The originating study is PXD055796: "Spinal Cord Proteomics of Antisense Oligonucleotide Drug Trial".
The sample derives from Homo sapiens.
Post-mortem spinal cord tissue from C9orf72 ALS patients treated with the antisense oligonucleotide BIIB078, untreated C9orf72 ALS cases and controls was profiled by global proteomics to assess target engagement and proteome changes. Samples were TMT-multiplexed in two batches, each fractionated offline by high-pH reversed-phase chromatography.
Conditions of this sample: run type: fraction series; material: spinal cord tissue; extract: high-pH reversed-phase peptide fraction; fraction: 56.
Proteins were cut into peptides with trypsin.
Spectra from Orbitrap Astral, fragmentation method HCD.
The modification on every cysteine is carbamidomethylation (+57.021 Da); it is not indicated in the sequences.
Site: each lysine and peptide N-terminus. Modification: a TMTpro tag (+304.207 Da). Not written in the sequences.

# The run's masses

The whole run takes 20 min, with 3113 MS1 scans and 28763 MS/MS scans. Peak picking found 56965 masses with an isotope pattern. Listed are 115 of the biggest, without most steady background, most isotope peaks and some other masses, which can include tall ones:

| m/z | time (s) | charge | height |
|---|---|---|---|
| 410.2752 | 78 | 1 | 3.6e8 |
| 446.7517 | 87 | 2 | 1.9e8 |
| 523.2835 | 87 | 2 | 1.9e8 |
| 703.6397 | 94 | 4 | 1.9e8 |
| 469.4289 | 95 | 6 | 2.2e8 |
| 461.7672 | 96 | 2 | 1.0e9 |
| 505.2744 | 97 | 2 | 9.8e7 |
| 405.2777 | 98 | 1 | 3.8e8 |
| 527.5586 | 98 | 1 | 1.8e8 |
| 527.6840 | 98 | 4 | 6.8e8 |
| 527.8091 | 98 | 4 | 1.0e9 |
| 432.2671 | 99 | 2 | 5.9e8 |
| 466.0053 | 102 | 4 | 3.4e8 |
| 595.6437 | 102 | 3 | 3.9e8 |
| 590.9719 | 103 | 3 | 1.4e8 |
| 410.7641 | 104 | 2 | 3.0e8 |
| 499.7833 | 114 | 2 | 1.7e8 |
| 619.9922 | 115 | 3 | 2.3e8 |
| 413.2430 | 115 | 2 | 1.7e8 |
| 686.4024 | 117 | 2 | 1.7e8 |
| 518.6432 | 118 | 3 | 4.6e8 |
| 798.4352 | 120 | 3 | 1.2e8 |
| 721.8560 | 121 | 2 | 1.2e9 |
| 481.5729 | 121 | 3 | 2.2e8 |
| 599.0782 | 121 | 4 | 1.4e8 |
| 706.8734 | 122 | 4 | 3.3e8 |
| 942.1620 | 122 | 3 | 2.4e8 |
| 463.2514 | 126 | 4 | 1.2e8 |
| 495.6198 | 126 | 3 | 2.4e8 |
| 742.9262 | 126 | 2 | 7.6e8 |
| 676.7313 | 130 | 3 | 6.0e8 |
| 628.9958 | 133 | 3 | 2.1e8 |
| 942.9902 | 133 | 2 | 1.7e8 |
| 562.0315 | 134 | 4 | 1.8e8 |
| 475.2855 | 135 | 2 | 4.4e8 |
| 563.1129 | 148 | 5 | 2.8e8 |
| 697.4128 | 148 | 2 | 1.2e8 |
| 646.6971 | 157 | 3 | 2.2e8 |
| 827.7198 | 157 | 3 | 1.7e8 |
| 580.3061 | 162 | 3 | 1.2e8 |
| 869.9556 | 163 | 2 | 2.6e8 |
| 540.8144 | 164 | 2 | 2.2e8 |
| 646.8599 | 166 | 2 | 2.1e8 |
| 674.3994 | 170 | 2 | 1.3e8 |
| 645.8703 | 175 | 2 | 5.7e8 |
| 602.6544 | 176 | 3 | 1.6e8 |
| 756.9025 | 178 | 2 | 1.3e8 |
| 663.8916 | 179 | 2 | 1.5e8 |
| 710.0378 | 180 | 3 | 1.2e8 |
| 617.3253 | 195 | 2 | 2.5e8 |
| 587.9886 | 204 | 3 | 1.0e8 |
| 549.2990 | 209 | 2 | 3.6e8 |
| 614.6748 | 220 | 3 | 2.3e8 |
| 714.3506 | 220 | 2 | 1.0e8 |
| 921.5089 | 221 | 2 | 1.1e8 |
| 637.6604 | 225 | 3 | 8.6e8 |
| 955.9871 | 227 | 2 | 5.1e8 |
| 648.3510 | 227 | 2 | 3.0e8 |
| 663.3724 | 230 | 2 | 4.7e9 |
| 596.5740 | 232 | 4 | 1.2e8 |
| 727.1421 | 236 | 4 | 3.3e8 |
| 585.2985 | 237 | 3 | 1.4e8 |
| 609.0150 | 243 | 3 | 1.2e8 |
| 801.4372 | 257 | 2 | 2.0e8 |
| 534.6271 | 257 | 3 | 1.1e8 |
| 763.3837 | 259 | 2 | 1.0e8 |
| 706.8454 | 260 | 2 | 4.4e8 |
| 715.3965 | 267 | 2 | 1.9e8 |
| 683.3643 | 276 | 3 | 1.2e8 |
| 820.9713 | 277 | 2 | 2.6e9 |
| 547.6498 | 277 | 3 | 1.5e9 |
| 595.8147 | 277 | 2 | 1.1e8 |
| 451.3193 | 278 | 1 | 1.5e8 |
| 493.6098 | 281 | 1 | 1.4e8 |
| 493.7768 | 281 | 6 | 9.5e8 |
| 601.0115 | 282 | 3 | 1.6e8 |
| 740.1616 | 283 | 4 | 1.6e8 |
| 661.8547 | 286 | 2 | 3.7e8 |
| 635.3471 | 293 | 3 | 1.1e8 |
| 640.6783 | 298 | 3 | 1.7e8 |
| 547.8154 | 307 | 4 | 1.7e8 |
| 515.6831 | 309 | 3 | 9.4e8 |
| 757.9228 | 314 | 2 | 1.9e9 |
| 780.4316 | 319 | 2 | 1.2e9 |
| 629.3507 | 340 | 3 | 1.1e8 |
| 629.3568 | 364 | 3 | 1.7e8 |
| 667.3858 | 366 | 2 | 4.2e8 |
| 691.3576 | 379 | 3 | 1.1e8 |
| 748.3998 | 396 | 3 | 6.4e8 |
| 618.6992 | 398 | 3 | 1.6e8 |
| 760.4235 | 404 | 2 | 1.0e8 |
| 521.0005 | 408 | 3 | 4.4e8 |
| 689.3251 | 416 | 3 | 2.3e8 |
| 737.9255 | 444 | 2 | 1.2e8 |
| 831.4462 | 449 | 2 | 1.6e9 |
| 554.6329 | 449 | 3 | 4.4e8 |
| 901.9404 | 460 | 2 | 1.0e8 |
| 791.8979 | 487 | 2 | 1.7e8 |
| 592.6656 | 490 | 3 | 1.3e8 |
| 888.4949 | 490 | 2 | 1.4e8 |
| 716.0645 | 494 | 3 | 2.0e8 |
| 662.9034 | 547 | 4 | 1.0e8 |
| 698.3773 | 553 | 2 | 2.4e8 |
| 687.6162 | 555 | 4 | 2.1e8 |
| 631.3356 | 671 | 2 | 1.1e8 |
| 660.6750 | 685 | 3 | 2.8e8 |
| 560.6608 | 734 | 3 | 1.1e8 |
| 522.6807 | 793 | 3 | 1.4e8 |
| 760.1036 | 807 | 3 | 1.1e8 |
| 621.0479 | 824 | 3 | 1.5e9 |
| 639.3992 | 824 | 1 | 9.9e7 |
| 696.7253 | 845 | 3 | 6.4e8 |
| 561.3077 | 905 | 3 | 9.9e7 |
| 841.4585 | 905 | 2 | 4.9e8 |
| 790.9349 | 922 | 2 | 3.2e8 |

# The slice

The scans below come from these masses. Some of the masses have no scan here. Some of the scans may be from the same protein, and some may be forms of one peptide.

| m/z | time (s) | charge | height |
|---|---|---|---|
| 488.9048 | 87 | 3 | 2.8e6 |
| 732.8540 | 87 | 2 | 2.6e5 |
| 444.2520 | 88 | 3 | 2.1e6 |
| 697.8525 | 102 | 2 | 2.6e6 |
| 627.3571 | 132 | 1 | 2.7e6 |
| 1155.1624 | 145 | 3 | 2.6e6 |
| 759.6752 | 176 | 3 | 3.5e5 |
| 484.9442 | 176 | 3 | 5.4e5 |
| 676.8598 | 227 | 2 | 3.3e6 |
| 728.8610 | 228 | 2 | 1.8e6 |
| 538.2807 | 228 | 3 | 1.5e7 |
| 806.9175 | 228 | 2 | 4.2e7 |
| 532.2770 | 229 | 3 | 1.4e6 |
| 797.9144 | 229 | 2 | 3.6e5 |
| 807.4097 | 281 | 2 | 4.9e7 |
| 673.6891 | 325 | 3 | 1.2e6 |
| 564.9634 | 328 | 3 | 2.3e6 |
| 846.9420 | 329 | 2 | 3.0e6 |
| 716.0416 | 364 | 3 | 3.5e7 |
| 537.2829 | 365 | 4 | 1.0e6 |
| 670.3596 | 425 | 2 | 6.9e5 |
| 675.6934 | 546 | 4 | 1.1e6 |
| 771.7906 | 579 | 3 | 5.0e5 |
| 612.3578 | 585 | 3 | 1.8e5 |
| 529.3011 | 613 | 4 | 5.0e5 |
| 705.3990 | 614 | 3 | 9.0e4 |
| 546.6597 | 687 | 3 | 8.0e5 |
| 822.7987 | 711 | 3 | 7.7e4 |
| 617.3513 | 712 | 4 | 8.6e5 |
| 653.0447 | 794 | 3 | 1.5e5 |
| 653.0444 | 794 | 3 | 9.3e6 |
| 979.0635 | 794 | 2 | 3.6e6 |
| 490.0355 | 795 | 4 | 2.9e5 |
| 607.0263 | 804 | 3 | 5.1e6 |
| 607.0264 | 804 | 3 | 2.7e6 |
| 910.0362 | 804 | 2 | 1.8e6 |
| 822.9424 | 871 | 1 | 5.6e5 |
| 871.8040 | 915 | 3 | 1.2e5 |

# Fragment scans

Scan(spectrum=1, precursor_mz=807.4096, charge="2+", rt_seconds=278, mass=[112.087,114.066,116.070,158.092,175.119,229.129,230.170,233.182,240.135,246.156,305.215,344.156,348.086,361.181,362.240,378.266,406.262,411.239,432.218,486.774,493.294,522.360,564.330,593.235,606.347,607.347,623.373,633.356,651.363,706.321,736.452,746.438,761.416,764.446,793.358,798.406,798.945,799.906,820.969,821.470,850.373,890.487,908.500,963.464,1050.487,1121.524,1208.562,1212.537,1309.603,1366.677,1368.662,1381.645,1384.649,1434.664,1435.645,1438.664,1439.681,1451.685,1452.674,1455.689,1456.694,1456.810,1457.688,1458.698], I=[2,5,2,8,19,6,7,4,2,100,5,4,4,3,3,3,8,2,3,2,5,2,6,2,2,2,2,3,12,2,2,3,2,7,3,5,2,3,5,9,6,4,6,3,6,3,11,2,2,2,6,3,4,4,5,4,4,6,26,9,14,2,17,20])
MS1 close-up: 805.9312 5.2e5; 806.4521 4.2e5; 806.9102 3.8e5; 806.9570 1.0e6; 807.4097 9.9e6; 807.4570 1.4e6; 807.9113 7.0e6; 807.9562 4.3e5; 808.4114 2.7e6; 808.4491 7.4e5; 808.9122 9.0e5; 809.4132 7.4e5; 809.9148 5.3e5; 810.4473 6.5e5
Ion assignments: -
Peptide: no confident match

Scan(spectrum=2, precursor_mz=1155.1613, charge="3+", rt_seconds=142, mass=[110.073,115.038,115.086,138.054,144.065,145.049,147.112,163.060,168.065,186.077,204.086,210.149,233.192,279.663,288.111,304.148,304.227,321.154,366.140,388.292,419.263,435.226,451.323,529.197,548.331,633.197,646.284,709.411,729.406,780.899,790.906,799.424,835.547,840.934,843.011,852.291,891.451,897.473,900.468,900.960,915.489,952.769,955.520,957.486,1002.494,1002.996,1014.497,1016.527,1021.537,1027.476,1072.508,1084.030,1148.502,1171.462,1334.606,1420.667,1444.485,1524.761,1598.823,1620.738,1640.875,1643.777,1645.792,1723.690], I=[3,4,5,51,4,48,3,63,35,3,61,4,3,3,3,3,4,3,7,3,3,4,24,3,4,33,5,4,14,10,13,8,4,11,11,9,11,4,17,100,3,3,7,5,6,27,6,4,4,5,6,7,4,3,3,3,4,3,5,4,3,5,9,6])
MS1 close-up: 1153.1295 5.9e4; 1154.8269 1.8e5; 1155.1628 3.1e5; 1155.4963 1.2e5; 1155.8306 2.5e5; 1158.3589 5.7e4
Ion assignments:
y1	451.323
y3	729.406
y5	915.489
y6	1016.527
b1	419.263
y2-18	548.331
y5-18	897.473
b6-18	1014.497
oxonium HexNAc fragment	138.054
oxonium HexNAc fragment	144.065
oxonium HexNAc-2H2O	168.065
oxonium HexNAc-H2O	186.077
oxonium HexNAc	204.086
oxonium HexHexNAc	366.140
Y0^2	799.424
Y1^2	900.960
Y2^2	1002.494
Y2^2 13C	1002.996
Peptide: N[+1864.6342]YTADYDK isolated at M+1
Assignment confidence: 90%

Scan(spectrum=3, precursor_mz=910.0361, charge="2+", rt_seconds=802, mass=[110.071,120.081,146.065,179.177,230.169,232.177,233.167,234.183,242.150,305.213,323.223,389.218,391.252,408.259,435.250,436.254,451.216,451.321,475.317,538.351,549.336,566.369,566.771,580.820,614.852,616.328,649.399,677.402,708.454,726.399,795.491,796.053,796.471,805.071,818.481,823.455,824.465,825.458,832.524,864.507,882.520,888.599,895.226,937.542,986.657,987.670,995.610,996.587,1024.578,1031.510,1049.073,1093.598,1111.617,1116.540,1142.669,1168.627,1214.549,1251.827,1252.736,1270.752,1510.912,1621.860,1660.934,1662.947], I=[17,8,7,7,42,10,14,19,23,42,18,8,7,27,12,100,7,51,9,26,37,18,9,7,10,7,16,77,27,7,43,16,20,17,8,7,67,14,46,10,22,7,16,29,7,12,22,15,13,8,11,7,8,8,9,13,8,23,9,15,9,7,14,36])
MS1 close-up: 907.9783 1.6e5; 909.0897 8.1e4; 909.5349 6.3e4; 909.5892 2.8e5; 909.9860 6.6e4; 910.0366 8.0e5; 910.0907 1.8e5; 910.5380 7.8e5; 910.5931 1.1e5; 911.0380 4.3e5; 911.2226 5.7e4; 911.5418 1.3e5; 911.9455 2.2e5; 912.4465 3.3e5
Ion assignments:
y1	451.321
y2	538.351
y4	708.454
y5	795.491
y6	882.520
y7	995.610
y8	1142.669
y9	1270.752
b1	436.254
b2	549.336
b3	677.402
b4	824.465
b5	937.542
b6	1024.578
b7	1111.617
b8	1168.627
y6-18	864.507
y9-18	1252.736
b7-18	1093.598
a1	408.259
a3	649.399
a4	796.471
a6	996.587
int(LQ)	242.150
int(LQF)	389.218
immonium F	120.081
intact tag	305.213
Peptide: MLQFISSGLSK
Assignment confidence: 99%

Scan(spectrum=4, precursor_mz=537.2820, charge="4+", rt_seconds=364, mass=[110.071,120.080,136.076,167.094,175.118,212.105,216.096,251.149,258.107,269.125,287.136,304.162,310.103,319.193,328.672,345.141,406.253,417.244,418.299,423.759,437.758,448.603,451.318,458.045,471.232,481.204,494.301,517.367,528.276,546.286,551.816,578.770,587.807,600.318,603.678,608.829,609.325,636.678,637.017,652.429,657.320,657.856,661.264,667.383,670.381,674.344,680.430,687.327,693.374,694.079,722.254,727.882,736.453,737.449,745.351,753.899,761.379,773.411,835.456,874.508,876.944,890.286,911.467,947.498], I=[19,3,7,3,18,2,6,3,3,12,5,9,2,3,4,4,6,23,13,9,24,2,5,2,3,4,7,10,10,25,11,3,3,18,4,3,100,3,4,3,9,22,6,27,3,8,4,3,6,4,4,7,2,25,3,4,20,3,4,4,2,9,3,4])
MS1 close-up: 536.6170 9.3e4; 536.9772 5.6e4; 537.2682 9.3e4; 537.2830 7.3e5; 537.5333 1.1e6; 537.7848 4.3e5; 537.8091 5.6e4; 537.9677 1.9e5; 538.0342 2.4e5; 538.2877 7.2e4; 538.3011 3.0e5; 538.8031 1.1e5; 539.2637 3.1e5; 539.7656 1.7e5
Ion assignments:
y1	175.118
y2	304.162
y3	417.244
y4	546.286
y5	674.344
y6	761.379
b1	418.299
b2	517.367
b3	680.430
b4	737.449
b5	874.508
b5^2	437.758
b6^2	494.301
b7^2	551.816
b8^2	609.325
b9^2	657.856
b10^2	693.374
y2-17	287.136
y4-18	528.276
y5-17	657.320
y5-18^2	328.672
y8-18	911.467
b8-18^2	600.318
b11-18^2	727.882
a3	652.429
int(SQ)	216.096
int(HL)	251.149
int(QE)	258.107
int(SQE)	345.141
int(YGHL)	471.232
int(HLDD)	481.204
immonium H	110.071
immonium Y	136.076
Peptide: IVYGHLDDPASQEIER
Assignment confidence: 99%

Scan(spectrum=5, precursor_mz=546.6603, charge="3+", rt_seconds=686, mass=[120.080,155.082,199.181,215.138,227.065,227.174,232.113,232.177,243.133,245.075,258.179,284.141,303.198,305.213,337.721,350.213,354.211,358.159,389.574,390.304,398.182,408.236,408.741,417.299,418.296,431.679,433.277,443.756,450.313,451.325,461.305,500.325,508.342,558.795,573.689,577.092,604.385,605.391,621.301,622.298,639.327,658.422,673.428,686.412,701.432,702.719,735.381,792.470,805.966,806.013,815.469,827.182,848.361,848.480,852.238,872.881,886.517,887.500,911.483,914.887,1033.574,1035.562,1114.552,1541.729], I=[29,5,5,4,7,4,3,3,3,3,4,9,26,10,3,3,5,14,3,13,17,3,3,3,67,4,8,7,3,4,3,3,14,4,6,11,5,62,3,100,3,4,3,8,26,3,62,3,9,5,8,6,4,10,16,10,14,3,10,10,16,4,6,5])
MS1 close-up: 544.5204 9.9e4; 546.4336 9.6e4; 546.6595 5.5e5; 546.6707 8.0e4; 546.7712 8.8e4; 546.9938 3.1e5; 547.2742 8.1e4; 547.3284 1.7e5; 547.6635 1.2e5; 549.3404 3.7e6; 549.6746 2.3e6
Ion assignments:
y1	451.325
y2	508.342
y3	605.391
y3^2	303.198
b1	418.296
b3	701.432
b4	815.469
b5	886.517
b6	1033.574
a1	390.304
a3	673.428
int(PWN)	398.182
immonium F	120.080
intact tag	305.213
Peptide: LPWNAFPGK
Assignment confidence: 65%
Close rivals: IPWNAFPGK (30%)

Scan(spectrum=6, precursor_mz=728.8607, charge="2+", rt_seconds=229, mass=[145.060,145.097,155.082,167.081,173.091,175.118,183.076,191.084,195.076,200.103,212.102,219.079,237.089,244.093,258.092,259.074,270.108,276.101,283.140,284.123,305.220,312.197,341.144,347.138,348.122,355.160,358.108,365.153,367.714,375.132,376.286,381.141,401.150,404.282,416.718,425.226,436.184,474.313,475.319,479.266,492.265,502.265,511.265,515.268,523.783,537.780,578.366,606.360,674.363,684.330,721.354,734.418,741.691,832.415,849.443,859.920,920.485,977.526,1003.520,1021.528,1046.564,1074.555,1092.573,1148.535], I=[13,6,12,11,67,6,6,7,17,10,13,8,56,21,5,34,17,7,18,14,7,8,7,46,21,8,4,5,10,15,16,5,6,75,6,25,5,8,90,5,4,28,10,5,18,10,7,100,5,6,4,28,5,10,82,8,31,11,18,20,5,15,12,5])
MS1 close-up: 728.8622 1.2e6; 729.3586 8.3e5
Ion assignments:
y2	237.089
y4	436.184
b1	404.282
b2	475.319
b3	606.360
b4	734.418
b5	849.443
b6	920.485
b7	1021.528
b8	1092.573
y2-64	173.091
y2-18	219.079
y3-18	347.138
y3-17	348.122
b5-17	832.415
b7-18	1003.520
b8-18	1074.555
a1	376.286
a3	578.366
int(AQ)	200.103
int(QD)	244.093
int(QM[+15.9949])	276.101
int(MQD)	375.132
Peptide: VAMQDATAQM[+15.9949]A
Assignment confidence: 99%

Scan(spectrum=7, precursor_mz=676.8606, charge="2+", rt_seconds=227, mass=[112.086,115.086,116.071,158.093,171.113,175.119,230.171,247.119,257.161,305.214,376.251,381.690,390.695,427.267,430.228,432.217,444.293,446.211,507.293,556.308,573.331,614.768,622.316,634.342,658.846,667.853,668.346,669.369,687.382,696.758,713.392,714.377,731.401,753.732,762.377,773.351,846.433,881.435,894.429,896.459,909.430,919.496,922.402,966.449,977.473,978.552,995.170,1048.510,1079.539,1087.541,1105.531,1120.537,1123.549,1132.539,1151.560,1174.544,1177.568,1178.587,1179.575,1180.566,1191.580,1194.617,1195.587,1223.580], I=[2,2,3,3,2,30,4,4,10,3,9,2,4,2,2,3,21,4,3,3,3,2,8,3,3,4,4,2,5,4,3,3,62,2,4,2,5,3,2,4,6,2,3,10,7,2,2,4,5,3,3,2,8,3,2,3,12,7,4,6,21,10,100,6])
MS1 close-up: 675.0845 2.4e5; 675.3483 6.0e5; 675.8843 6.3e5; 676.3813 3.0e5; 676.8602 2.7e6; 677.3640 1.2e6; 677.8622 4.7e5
Ion assignments:
y1	175.119
y4	444.293
y5	573.331
y7	731.401
y8	846.433
y9	977.473
b1	376.251
b2	507.293
b3	622.316
b6	909.430
b7	966.449
b8	1079.539
b9	1178.587
y1-17	158.093
y2-17	257.161
y4-17	427.267
y5-17	556.308
y7-18	713.392
y7-17	714.377
b5-18	762.377
a6	881.435
parent-18^2	667.853
parent-17^2	668.346
int(GL)	171.113
immonium R-17	112.086
intact tag	305.214
Peptide: AMDGTEGLVR
Assignment confidence: 99%

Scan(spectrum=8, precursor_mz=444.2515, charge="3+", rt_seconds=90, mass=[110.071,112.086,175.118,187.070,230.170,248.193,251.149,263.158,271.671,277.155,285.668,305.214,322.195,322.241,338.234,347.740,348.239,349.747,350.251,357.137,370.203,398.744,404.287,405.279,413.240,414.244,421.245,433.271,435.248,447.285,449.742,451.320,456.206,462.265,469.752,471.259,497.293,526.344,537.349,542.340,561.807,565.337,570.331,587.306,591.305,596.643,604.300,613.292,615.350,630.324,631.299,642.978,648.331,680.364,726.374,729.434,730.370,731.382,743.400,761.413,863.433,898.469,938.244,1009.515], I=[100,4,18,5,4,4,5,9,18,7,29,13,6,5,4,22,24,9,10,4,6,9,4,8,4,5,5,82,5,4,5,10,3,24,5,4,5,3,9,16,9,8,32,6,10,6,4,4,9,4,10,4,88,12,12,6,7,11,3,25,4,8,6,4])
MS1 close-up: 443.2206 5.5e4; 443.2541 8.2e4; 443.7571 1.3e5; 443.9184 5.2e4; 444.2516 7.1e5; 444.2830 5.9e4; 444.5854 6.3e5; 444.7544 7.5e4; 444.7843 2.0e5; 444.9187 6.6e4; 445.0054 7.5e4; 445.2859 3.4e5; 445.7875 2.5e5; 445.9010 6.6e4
Ion assignments:
y1	175.118
y4	462.265
y5	591.305
y6	648.331
y7	761.413
y8	898.469
y8^2	449.742
b1	433.271
b2	570.331
b2^2	285.668
y6-18	630.324
y6-17	631.299
y7-18	743.400
b2-17^2	277.155
b6-18^2	469.752
a1	405.279
a2	542.340
int(GE)	187.070
int(HL)	251.149
immonium H	110.071
immonium R-17	112.086
intact tag	305.214
Peptide: QHLGESTVR
Assignment confidence: 99%

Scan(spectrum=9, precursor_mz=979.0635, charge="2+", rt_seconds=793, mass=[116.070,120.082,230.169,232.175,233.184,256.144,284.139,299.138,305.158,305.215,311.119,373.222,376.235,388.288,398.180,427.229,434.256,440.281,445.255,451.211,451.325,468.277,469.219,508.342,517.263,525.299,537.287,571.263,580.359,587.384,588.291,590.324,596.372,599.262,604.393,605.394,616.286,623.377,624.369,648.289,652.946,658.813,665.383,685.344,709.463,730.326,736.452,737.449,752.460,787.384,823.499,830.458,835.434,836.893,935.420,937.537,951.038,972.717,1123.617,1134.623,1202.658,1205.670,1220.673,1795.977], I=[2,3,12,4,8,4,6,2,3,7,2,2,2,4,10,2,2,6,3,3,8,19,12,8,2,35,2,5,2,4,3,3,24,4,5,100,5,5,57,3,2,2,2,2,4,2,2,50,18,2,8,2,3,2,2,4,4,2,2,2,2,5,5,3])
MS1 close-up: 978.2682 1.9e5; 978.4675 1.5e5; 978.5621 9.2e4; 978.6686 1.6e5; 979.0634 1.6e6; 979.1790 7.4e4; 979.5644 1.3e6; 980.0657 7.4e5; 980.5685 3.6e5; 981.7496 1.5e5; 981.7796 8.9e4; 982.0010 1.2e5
Ion assignments:
y1	451.325
y2	508.342
y3	605.394
y4	752.460
y5	823.499
y6	937.537
y7	1123.617
y8	1220.673
b1	468.277
b2	525.299
b3	624.369
b4	737.449
b7	1134.623
b8	1205.670
y3-18	587.384
a1	440.281
a3	596.372
int(PW-28)	256.144
int(PW)	284.139
int(PWN)	398.180
int(PWNA)	469.219
int(PWNAF)	616.286
immonium F	120.082
intact tag	305.215
Peptide: YGVLPWNAFPGK
Assignment confidence: 99%

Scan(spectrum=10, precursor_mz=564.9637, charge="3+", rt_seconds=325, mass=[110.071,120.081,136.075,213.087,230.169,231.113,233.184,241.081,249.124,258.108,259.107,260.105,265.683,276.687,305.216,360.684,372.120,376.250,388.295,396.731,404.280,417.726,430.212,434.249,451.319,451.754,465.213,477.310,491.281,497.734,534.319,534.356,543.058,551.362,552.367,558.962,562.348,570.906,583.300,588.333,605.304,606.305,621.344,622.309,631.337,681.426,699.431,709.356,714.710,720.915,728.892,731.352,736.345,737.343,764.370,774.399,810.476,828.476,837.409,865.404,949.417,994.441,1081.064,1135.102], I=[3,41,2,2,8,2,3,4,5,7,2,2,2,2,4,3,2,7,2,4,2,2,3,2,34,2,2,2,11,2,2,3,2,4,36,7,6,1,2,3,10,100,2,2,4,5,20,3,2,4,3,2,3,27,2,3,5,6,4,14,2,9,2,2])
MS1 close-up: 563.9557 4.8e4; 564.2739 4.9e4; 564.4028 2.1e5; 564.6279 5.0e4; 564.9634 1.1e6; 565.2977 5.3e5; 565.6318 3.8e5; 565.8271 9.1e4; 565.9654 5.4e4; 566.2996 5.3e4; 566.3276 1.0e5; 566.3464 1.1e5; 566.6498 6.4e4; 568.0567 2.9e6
Ion assignments:
y1	451.319
y2	552.367
y2^2	276.687
y3	699.431
y4	828.476
b1	376.250
b2	491.281
b3	606.305
b4	737.343
b5	865.404
b6	994.441
y2-18	534.356
y3-18	681.426
y4-18	810.476
a5	837.409
parent-18^3	558.962
int(FT-18)	231.113
int(FT)	249.124
int(QE)	258.108
int(MQ)	260.105
immonium F	120.081
intact tag	305.216
Peptide: ADDMQEFTK
Assignment confidence: 99%

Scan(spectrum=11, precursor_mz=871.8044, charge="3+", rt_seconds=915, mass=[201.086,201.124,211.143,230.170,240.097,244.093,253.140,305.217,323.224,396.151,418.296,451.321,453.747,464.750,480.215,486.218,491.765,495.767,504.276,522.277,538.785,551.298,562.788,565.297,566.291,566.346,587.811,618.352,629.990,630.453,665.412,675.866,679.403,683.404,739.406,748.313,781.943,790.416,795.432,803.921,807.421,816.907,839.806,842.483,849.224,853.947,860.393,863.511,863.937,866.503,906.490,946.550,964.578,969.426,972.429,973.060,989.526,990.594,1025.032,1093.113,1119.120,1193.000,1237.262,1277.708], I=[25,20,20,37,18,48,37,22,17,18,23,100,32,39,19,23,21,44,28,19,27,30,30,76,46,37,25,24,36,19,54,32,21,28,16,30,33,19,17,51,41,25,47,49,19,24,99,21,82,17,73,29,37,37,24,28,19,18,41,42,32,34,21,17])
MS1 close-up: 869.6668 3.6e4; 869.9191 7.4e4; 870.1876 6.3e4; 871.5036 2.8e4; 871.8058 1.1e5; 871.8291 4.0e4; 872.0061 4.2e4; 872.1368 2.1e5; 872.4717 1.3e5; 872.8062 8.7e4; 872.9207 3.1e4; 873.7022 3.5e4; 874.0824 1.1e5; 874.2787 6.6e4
Ion assignments:
y1	451.321
y2	566.346
y3	665.412
y11^2	803.921
b1	418.296
b4	807.421
b5	906.490
y6-18	946.550
y7-17^2	538.785
y11-17^2	795.432
y15-18^2	1025.032
b6-18	989.526
b11-17^2	816.907
Peptide: LEEMVTRLDQ[+0.9840]EVAEVDK
Assignment confidence: 45%
Close rivals: LEEMVTRLDQEVAEVDK isolated at M+1 (20%)

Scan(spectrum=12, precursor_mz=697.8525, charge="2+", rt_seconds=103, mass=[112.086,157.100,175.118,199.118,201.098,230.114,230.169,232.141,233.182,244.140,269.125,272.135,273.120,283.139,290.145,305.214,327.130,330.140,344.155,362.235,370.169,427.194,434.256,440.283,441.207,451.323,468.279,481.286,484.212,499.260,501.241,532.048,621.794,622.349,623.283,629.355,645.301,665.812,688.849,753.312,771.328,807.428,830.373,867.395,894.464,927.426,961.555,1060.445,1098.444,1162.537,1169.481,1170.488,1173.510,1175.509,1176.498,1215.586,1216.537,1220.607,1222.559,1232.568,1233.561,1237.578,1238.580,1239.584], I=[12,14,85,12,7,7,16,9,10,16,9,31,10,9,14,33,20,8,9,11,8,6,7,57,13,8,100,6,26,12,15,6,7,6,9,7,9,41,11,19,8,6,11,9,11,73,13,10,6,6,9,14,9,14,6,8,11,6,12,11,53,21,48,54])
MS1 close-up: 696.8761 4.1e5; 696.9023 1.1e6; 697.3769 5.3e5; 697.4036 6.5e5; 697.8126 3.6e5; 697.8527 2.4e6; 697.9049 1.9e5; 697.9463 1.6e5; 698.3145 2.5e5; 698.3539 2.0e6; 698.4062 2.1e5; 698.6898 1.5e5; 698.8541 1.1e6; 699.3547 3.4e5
Ion assignments:
y1	175.118
y2	290.145
y5	501.241
y7	645.301
y9	830.373
y10	927.426
b1	468.279
b3	622.349
b5	807.428
b6	894.464
y2-18	272.135
y2-17	273.120
y3-17	330.140
y5-17	484.212
a1	440.283
parent-18^2	688.849
int(PGQ)	283.139
int(PGGN[+0.9840])	327.130
int(QGSP)	370.169
int(PGQGS)	427.194
immonium R-17	112.086
intact tag	305.214
Peptide: YPGQGSPGGN[+0.9840]R
Assignment confidence: 98%

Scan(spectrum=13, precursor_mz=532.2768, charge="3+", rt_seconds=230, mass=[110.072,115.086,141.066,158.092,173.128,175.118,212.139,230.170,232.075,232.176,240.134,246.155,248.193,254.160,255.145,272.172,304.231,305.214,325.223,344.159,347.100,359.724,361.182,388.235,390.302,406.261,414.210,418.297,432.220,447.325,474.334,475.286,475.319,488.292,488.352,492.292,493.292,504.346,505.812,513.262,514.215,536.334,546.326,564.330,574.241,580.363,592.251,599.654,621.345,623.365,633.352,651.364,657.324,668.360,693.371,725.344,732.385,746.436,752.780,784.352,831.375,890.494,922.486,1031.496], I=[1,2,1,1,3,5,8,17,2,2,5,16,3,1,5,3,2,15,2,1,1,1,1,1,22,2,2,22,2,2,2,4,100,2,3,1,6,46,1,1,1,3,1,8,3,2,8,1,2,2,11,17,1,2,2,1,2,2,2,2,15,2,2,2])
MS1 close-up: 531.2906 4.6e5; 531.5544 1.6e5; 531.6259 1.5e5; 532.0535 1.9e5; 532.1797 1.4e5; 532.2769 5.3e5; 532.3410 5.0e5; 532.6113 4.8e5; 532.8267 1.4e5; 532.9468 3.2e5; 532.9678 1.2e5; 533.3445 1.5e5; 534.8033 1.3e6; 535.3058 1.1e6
Ion assignments:
y1	175.118
y2	246.155
y3	361.182
y4	432.220
y5	592.251
y8	831.375
y10	1031.496
b1	406.261
b2	493.292
b3	564.330
b4	651.364
b7	890.494
y1-17	158.092
y3-17	344.159
y4-18	414.210
y5-18	574.241
b2-18	475.286
b3-18	546.326
b4-18	633.352
b5-18	746.436
a3	536.334
a4	623.365
int(IGS[-18.0106])	240.134
int(CAD)	347.100
intact tag	305.214
Peptide: TSASIGS[-18.0106]LCADAR
Assignment confidence: 85%

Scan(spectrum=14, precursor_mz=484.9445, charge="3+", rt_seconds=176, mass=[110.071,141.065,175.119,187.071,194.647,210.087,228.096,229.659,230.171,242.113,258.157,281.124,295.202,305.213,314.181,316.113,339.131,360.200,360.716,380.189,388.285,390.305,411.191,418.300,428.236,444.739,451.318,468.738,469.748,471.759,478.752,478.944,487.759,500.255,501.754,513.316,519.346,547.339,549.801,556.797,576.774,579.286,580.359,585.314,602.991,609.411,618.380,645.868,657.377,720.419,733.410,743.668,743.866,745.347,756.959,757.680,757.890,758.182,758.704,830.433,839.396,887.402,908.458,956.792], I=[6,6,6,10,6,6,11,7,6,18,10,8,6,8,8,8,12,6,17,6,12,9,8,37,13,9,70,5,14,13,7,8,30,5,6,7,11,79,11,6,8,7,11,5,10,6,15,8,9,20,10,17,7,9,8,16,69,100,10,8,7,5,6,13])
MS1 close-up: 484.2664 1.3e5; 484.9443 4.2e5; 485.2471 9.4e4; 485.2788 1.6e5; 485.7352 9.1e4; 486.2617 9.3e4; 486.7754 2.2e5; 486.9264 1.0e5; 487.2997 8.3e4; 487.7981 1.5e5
Ion assignments:
y1	451.318
y2	580.359
y4	720.419
y4^2	360.716
b1	418.300
b2	547.339
b3	618.380
b4	733.410
y6-18^2	444.739
a1	390.305
a2	519.346
parent-18^3	478.944
int(EAD)	316.113
intact tag	305.213
Peptide: LEADGT[-18.0106]EK
Assignment confidence: 85%

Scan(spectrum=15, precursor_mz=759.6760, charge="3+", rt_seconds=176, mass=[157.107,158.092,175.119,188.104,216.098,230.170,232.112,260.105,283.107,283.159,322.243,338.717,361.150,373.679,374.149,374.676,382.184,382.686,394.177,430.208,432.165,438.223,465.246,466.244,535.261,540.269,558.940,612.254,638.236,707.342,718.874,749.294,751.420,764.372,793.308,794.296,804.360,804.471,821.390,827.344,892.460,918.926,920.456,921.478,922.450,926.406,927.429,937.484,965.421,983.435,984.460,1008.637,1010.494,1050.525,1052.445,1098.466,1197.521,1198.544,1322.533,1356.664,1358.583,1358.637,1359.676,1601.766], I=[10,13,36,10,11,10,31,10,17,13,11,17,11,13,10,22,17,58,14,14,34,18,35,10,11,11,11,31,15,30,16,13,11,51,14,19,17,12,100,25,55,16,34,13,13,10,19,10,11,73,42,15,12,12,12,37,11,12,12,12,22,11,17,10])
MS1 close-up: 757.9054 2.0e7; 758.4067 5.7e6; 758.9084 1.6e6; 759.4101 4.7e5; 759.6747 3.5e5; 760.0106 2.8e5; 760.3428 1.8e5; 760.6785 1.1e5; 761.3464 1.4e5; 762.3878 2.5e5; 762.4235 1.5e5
Ion assignments:
y1	175.119
y4	612.254
y6	827.344
y7	926.406
y8	983.435
y9	1098.466
y10	1197.521
b1	465.246
b3	707.342
b4	764.372
b5	821.390
b6	920.456
y1-18	157.107
y1-17	158.092
y3-17	432.165
y8-18	965.421
b5-17	804.360
a6	892.460
int(NT-28)	188.104
int(NT)	216.098
int(VC-28)	232.112
int(VC)	260.105
int(GGVC)	374.149
Peptide: CQNGGVCVDGVNTYNCR
Assignment confidence: 99%

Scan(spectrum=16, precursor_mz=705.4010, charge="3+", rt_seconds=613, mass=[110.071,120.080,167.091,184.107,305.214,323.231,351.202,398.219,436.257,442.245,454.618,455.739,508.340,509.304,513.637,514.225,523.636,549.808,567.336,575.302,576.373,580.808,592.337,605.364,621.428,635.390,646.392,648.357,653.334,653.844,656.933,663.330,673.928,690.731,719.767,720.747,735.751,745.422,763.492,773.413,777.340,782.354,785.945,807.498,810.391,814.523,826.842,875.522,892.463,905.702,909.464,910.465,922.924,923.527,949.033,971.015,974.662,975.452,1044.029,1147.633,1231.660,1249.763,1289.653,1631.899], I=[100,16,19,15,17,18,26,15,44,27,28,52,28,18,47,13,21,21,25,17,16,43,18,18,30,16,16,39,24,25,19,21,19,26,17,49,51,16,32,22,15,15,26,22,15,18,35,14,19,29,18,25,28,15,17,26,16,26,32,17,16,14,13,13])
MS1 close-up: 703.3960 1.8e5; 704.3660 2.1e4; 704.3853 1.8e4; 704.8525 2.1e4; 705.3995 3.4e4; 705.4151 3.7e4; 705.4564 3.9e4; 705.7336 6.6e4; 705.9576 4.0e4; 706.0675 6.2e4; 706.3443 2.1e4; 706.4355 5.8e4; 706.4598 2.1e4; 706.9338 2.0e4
Ion assignments:
y2	508.340
y3	621.428
y4	807.498
b2	509.304
b4	773.413
b5	910.465
b5^2	455.739
b7^2	580.808
b3-18	592.337
b5-18	892.463
b8-18	1289.653
a4	745.422
int(LHF)	398.219
immonium H	110.071
immonium F	120.080
intact tag	305.214
Peptide: GFTYHLHFWLGK
Assignment confidence: 98%

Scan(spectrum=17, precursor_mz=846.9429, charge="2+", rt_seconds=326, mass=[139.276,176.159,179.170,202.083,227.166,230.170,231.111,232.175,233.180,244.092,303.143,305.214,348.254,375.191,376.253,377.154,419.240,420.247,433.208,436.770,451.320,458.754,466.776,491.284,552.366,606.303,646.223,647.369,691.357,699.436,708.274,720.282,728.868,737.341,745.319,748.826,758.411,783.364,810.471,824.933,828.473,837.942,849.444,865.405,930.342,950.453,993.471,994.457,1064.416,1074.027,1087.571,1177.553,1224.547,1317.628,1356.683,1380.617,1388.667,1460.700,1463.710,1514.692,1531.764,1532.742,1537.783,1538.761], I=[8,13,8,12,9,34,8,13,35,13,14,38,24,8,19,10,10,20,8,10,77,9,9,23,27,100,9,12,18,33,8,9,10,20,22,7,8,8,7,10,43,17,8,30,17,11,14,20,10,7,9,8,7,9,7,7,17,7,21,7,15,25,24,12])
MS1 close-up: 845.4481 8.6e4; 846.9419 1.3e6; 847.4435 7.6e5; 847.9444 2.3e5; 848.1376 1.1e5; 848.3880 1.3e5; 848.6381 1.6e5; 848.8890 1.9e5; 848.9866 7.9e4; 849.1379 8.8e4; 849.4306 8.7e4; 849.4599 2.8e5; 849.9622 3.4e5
The same neutral mass as scan 10, at another charge and at about the same time. The peaks in common include that scan's b3, b4, b5, b6, y1, y2, y3 and y4.
Ion assignments:
y1	451.320
y2	552.366
y3	699.436
y4	828.473
y6	1087.571
y8	1317.628
b1	376.253
b2	491.284
b3	606.303
b4	737.341
b5	865.405
b6	994.457
y4-18	810.471
b8-18	1224.547
a1	348.254
parent-18^2	837.942
intact tag	305.214
Peptide: ADDMQEFTK
Assignment confidence: 99%

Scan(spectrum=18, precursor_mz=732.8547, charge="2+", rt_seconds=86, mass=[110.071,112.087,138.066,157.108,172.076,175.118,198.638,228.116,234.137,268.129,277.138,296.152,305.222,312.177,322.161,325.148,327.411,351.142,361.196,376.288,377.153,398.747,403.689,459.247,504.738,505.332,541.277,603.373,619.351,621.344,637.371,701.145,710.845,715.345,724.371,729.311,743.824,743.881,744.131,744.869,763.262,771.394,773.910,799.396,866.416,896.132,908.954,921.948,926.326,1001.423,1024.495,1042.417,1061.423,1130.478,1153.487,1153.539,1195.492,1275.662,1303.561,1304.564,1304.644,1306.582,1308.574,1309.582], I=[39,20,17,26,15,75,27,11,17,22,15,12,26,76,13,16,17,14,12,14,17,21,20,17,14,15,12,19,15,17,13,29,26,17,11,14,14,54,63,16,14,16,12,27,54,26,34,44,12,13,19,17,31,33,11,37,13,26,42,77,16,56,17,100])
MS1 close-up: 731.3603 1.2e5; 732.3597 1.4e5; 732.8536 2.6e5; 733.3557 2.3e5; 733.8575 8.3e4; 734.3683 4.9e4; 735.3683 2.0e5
Ion assignments:
y1	175.118
y2	312.177
y5	729.311
y8	1061.423
b2	505.332
b6	1024.495
b7	1153.539
y1-18	157.108
a1	376.288
a3	637.371
immonium H	110.071
immonium R-17	112.087
Peptide: VTCACQEHR
Assignment confidence: 99%

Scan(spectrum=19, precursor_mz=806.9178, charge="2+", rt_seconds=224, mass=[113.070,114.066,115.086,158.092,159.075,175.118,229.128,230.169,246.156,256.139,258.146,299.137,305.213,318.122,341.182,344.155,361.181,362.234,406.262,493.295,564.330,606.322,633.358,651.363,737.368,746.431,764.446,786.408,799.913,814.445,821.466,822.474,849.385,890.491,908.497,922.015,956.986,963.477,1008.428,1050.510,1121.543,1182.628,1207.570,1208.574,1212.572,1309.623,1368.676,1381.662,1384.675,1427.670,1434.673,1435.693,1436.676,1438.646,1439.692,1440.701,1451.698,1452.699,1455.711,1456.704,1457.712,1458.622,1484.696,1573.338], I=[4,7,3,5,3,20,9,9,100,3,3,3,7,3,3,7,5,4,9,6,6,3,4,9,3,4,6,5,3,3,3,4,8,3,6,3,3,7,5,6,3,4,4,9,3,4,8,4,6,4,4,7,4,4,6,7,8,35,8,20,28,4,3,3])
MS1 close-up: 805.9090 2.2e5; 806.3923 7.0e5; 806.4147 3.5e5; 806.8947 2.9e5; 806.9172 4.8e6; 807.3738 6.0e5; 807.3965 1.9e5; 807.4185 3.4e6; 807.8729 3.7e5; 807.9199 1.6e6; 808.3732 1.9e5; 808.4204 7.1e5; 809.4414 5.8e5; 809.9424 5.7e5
Relative to scan 13, the neutral mass is about 18.01 Da heavier. Recurring here: that scan's b1, b2, b3, b4, y1, y2 and y3. Shifted by that mass: that scan's b7 to 908.497, y8 to 849.385.
Ion assignments:
y1	175.118
y2	246.156
y3	361.181
y8	849.385
y12	1207.570
b1	406.262
b2	493.295
b3	564.330
b4	651.363
b5	764.446
b6	821.466
b7	908.497
y1-17	158.092
y2-17	229.128
y3-17	344.155
b4-18	633.358
b5-18	746.431
b7-18	890.491
int(SA)	159.075
int(SIG)	258.146
intact tag	305.213
Peptide: TSASIGSLCADAR
Assignment confidence: 99%

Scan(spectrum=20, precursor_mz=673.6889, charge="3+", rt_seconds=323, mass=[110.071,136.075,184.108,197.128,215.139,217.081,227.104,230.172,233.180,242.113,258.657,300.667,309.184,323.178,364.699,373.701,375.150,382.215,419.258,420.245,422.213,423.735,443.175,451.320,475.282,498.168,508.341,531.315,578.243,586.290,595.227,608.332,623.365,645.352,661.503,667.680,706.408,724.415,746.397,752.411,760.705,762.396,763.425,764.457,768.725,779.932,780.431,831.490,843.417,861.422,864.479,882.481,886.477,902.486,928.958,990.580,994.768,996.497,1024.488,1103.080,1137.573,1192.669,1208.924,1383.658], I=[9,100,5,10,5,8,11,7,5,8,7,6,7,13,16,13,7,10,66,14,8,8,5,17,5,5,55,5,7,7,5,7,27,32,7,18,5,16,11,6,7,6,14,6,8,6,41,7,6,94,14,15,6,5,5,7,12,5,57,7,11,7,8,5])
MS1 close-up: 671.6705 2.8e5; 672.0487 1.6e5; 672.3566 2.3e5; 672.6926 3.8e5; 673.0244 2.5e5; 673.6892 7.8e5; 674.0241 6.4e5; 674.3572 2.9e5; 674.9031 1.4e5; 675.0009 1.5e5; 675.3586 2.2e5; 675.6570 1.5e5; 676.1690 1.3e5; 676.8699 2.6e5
Ion assignments:
y1	451.320
y2	508.341
y3	623.365
y4	724.415
y6	882.481
b1	419.258
b3	645.352
b4	746.397
b5	861.422
b6	1024.488
b7	1137.573
y4-18	706.408
y5-18	763.425
y5-18^2	382.215
y6-18	864.479
b5-18	843.417
a6	996.497
parent-18^3	667.680
int(LT-18)	197.128
int(LT)	215.139
int(TD)	217.081
int(PE)	227.104
int(TGTD)	375.150
int(PETD)	443.175
immonium Y	136.075
Peptide: NPETDYLTGTDGK
Assignment confidence: 99%

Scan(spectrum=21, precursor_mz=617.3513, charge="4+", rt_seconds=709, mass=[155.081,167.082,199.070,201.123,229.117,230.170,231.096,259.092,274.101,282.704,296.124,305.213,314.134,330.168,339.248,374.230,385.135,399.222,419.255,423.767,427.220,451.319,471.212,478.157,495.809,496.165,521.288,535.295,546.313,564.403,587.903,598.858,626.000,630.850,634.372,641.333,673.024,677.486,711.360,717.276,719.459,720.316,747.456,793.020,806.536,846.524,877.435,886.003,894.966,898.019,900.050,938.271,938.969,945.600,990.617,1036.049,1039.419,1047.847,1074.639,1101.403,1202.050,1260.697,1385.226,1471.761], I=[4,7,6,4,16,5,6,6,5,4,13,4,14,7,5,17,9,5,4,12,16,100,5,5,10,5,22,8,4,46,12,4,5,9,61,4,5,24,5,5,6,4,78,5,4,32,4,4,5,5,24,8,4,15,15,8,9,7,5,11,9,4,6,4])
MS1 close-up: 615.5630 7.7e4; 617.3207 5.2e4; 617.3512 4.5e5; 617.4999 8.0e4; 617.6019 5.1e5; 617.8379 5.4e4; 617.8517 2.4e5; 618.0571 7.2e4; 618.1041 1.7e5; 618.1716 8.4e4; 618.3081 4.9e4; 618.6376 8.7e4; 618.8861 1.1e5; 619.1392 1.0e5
Ion assignments:
y1	451.319
y2	564.403
y2^2	282.704
y3	677.486
y3^2	339.248
y4	806.536
y6	990.617
y6^2	495.809
b2	521.288
b3	634.372
b4	747.456
b5	846.524
b6	945.600
b7	1074.639
b9	1260.697
a4	719.459
int(VE-28)	201.123
int(VE)	229.117
int(EE-28)	231.096
int(EE)	259.092
int(EGS)	274.101
int(SEP-18)	296.124
int(SEP)	314.134
int(SEL)	330.168
int(PSEL)	427.220
intact tag	305.213
Peptide: SELIVVEEGSEPSELIK
Assignment confidence: 99%

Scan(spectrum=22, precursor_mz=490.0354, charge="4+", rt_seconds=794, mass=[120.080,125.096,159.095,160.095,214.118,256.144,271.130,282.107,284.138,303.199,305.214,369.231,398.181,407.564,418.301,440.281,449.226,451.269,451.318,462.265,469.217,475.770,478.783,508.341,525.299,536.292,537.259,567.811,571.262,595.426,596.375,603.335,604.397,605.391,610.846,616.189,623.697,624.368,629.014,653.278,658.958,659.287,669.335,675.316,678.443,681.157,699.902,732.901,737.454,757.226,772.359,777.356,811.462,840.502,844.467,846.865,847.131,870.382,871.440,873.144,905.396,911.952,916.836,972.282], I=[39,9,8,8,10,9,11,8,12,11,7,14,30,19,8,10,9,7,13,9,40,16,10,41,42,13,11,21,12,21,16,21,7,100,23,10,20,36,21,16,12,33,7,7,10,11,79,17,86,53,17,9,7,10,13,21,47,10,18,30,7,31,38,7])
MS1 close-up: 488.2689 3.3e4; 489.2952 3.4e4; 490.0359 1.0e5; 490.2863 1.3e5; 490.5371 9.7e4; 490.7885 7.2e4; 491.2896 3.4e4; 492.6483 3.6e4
The same neutral mass as scan 9, at another charge and at about the same time. Recurring here: scan 9's b2, b3, b4, y1, y2 and y3.
Ion assignments:
y1	451.318
y2	508.341
y3	605.391
y3^2	303.199
y8^2	610.846
b2	525.299
b3	624.368
b4	737.454
a1	440.281
a3	596.375
int(PWN)	398.181
int(PWNA)	469.217
immonium F	120.080
immonium W	159.095
intact tag	305.214
Peptide: YGVLPWNAFPGK
Assignment confidence: 99%

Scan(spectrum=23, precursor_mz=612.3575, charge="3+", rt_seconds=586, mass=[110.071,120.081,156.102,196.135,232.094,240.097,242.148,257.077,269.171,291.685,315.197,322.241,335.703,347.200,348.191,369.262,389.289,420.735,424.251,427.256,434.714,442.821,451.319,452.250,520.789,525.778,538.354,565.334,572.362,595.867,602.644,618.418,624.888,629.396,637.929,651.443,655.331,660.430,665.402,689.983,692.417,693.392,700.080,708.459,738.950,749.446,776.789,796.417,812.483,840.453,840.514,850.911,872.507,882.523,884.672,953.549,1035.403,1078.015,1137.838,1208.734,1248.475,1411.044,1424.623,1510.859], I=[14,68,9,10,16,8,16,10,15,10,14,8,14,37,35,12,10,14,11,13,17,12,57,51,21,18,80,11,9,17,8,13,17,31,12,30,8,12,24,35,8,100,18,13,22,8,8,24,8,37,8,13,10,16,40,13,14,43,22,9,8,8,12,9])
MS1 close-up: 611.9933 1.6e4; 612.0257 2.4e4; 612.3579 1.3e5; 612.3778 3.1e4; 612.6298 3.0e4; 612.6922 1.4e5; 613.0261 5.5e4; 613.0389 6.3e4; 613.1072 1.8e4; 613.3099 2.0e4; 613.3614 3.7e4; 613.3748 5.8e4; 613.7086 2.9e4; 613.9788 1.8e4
Relative to scan 3, this peptide measures about 15.99 Da heavier. Recurring here: scan 3's y1, y2, y4 and y6. Moved by the same mass: that scan's b1 to 452.250, b2 to 565.334, b3 to 693.392, b4 to 840.453, b5 to 953.549.
Ion assignments:
y1	451.319
y2	538.354
y3	651.443
y4	708.459
y6	882.523
y10^2	692.417
b1	452.250
b2	565.334
b3	693.392
b4	840.453
b5	953.549
b3-64	629.396
a1	424.251
a3	665.402
int(SSG)	232.094
int(LQ)	242.148
int(FIS)	348.191
immonium F	120.081
Peptide: M[+15.9949]LQFISSGLSK
Assignment confidence: 99%

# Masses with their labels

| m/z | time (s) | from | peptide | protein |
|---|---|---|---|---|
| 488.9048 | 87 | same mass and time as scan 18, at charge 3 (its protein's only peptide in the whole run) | VTCACQEHR | RAB34 (rests on one peptide) |
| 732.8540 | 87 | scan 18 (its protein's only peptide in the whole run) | VTCACQEHR | RAB34 (rests on one peptide) |
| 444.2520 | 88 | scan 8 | QHLGESTVR | ATP5F1B |
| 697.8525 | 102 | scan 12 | YPGQGSPGGN[+0.9840]R | PRNP |
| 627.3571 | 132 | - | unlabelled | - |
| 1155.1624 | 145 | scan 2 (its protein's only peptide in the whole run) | N[+1864.6342]YTADYDK isolated at M+1 | ERLIN1 (or a close relative) (rests on one peptide) |
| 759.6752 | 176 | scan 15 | CQNGGVCVDGVNTYNCR | NOTCH2 |
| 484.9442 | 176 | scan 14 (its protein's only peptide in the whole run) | LEADGT[-18.0106]EK | EXOC2 (rests on one peptide) |
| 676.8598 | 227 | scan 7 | AMDGTEGLVR | ATP5F1B |
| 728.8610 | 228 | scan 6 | VAMQDATAQM[+15.9949]A | ACO2 |
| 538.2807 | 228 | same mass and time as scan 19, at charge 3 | TSASIGSLCADAR | PLP1 |
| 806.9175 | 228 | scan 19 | TSASIGSLCADAR | PLP1 |
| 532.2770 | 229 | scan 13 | TSASIGS[-18.0106]LCADAR | PLP1 |
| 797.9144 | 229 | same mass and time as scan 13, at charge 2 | TSASIGS[-18.0106]LCADAR | PLP1 |
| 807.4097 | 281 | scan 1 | unlabelled | - |
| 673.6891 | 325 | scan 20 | NPETDYLTGTDGK | ACO2 |
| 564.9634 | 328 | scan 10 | ADDMQEFTK | AHCYL1 |
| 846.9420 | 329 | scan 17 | ADDMQEFTK | AHCYL1 |
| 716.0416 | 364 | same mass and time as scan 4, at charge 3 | IVYGHLDDPASQEIER | ACO2 |
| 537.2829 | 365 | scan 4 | IVYGHLDDPASQEIER | ACO2 |
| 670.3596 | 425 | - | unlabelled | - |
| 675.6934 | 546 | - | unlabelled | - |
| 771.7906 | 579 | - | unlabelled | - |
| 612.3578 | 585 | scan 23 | M[+15.9949]LQFISSGLSK | ACO2 |
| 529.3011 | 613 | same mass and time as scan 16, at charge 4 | GFTYHLHFWLGK | SCIN |
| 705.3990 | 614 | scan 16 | GFTYHLHFWLGK | SCIN |
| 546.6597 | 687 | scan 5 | LPWNAFPGK (I or L uncertain) | PLP1 (or a close relative) |
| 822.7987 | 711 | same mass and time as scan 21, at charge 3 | SELIVVEEGSEPSELIK | SCIN |
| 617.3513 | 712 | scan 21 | SELIVVEEGSEPSELIK | SCIN |
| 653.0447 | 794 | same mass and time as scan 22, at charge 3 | YGVLPWNAFPGK | PLP1 |
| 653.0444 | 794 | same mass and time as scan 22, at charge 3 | YGVLPWNAFPGK | PLP1 |
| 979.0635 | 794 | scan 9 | YGVLPWNAFPGK | PLP1 |
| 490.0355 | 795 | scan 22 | YGVLPWNAFPGK | PLP1 |
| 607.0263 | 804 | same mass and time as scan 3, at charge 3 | MLQFISSGLSK | ACO2 |
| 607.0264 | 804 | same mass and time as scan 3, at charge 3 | MLQFISSGLSK | ACO2 |
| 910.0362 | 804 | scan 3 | MLQFISSGLSK | ACO2 |
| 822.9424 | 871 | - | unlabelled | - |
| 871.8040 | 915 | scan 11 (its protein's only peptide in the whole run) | LEEMVTRLDQ[+0.9840]EVAEVDK (only a guess) | TSG101, if the peptide is right (rests on one peptide) |

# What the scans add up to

- Scans 3, 4, 6, 20 and 23: 4 peptides of Aconitate hydratase, mitochondrial (ACO2, Q99798). These scans cover residues 69-84, 96-117 and 508-520 of its 780 residues.
- Scans 5, 9, 13, 19 and 22: 3 peptides of Myelin proteolipid protein (PLP1, P60201). These scans cover residues 193-205 and 207-218 of its 277 residues. 1 of the peptides could also come from a close relative.
- Scans 7 and 8: 2 peptides of ATP synthase F(1) complex subunit beta, mitochondrial (ATP5F1B, P06576). These scans cover residues 101-109 and 112-121 of its 529 residues.
- Scans 16 and 21: 2 peptides of Scinderin (SCIN, Q9Y6U3). These scans cover residues 57-68 and 206-222 of its 715 residues.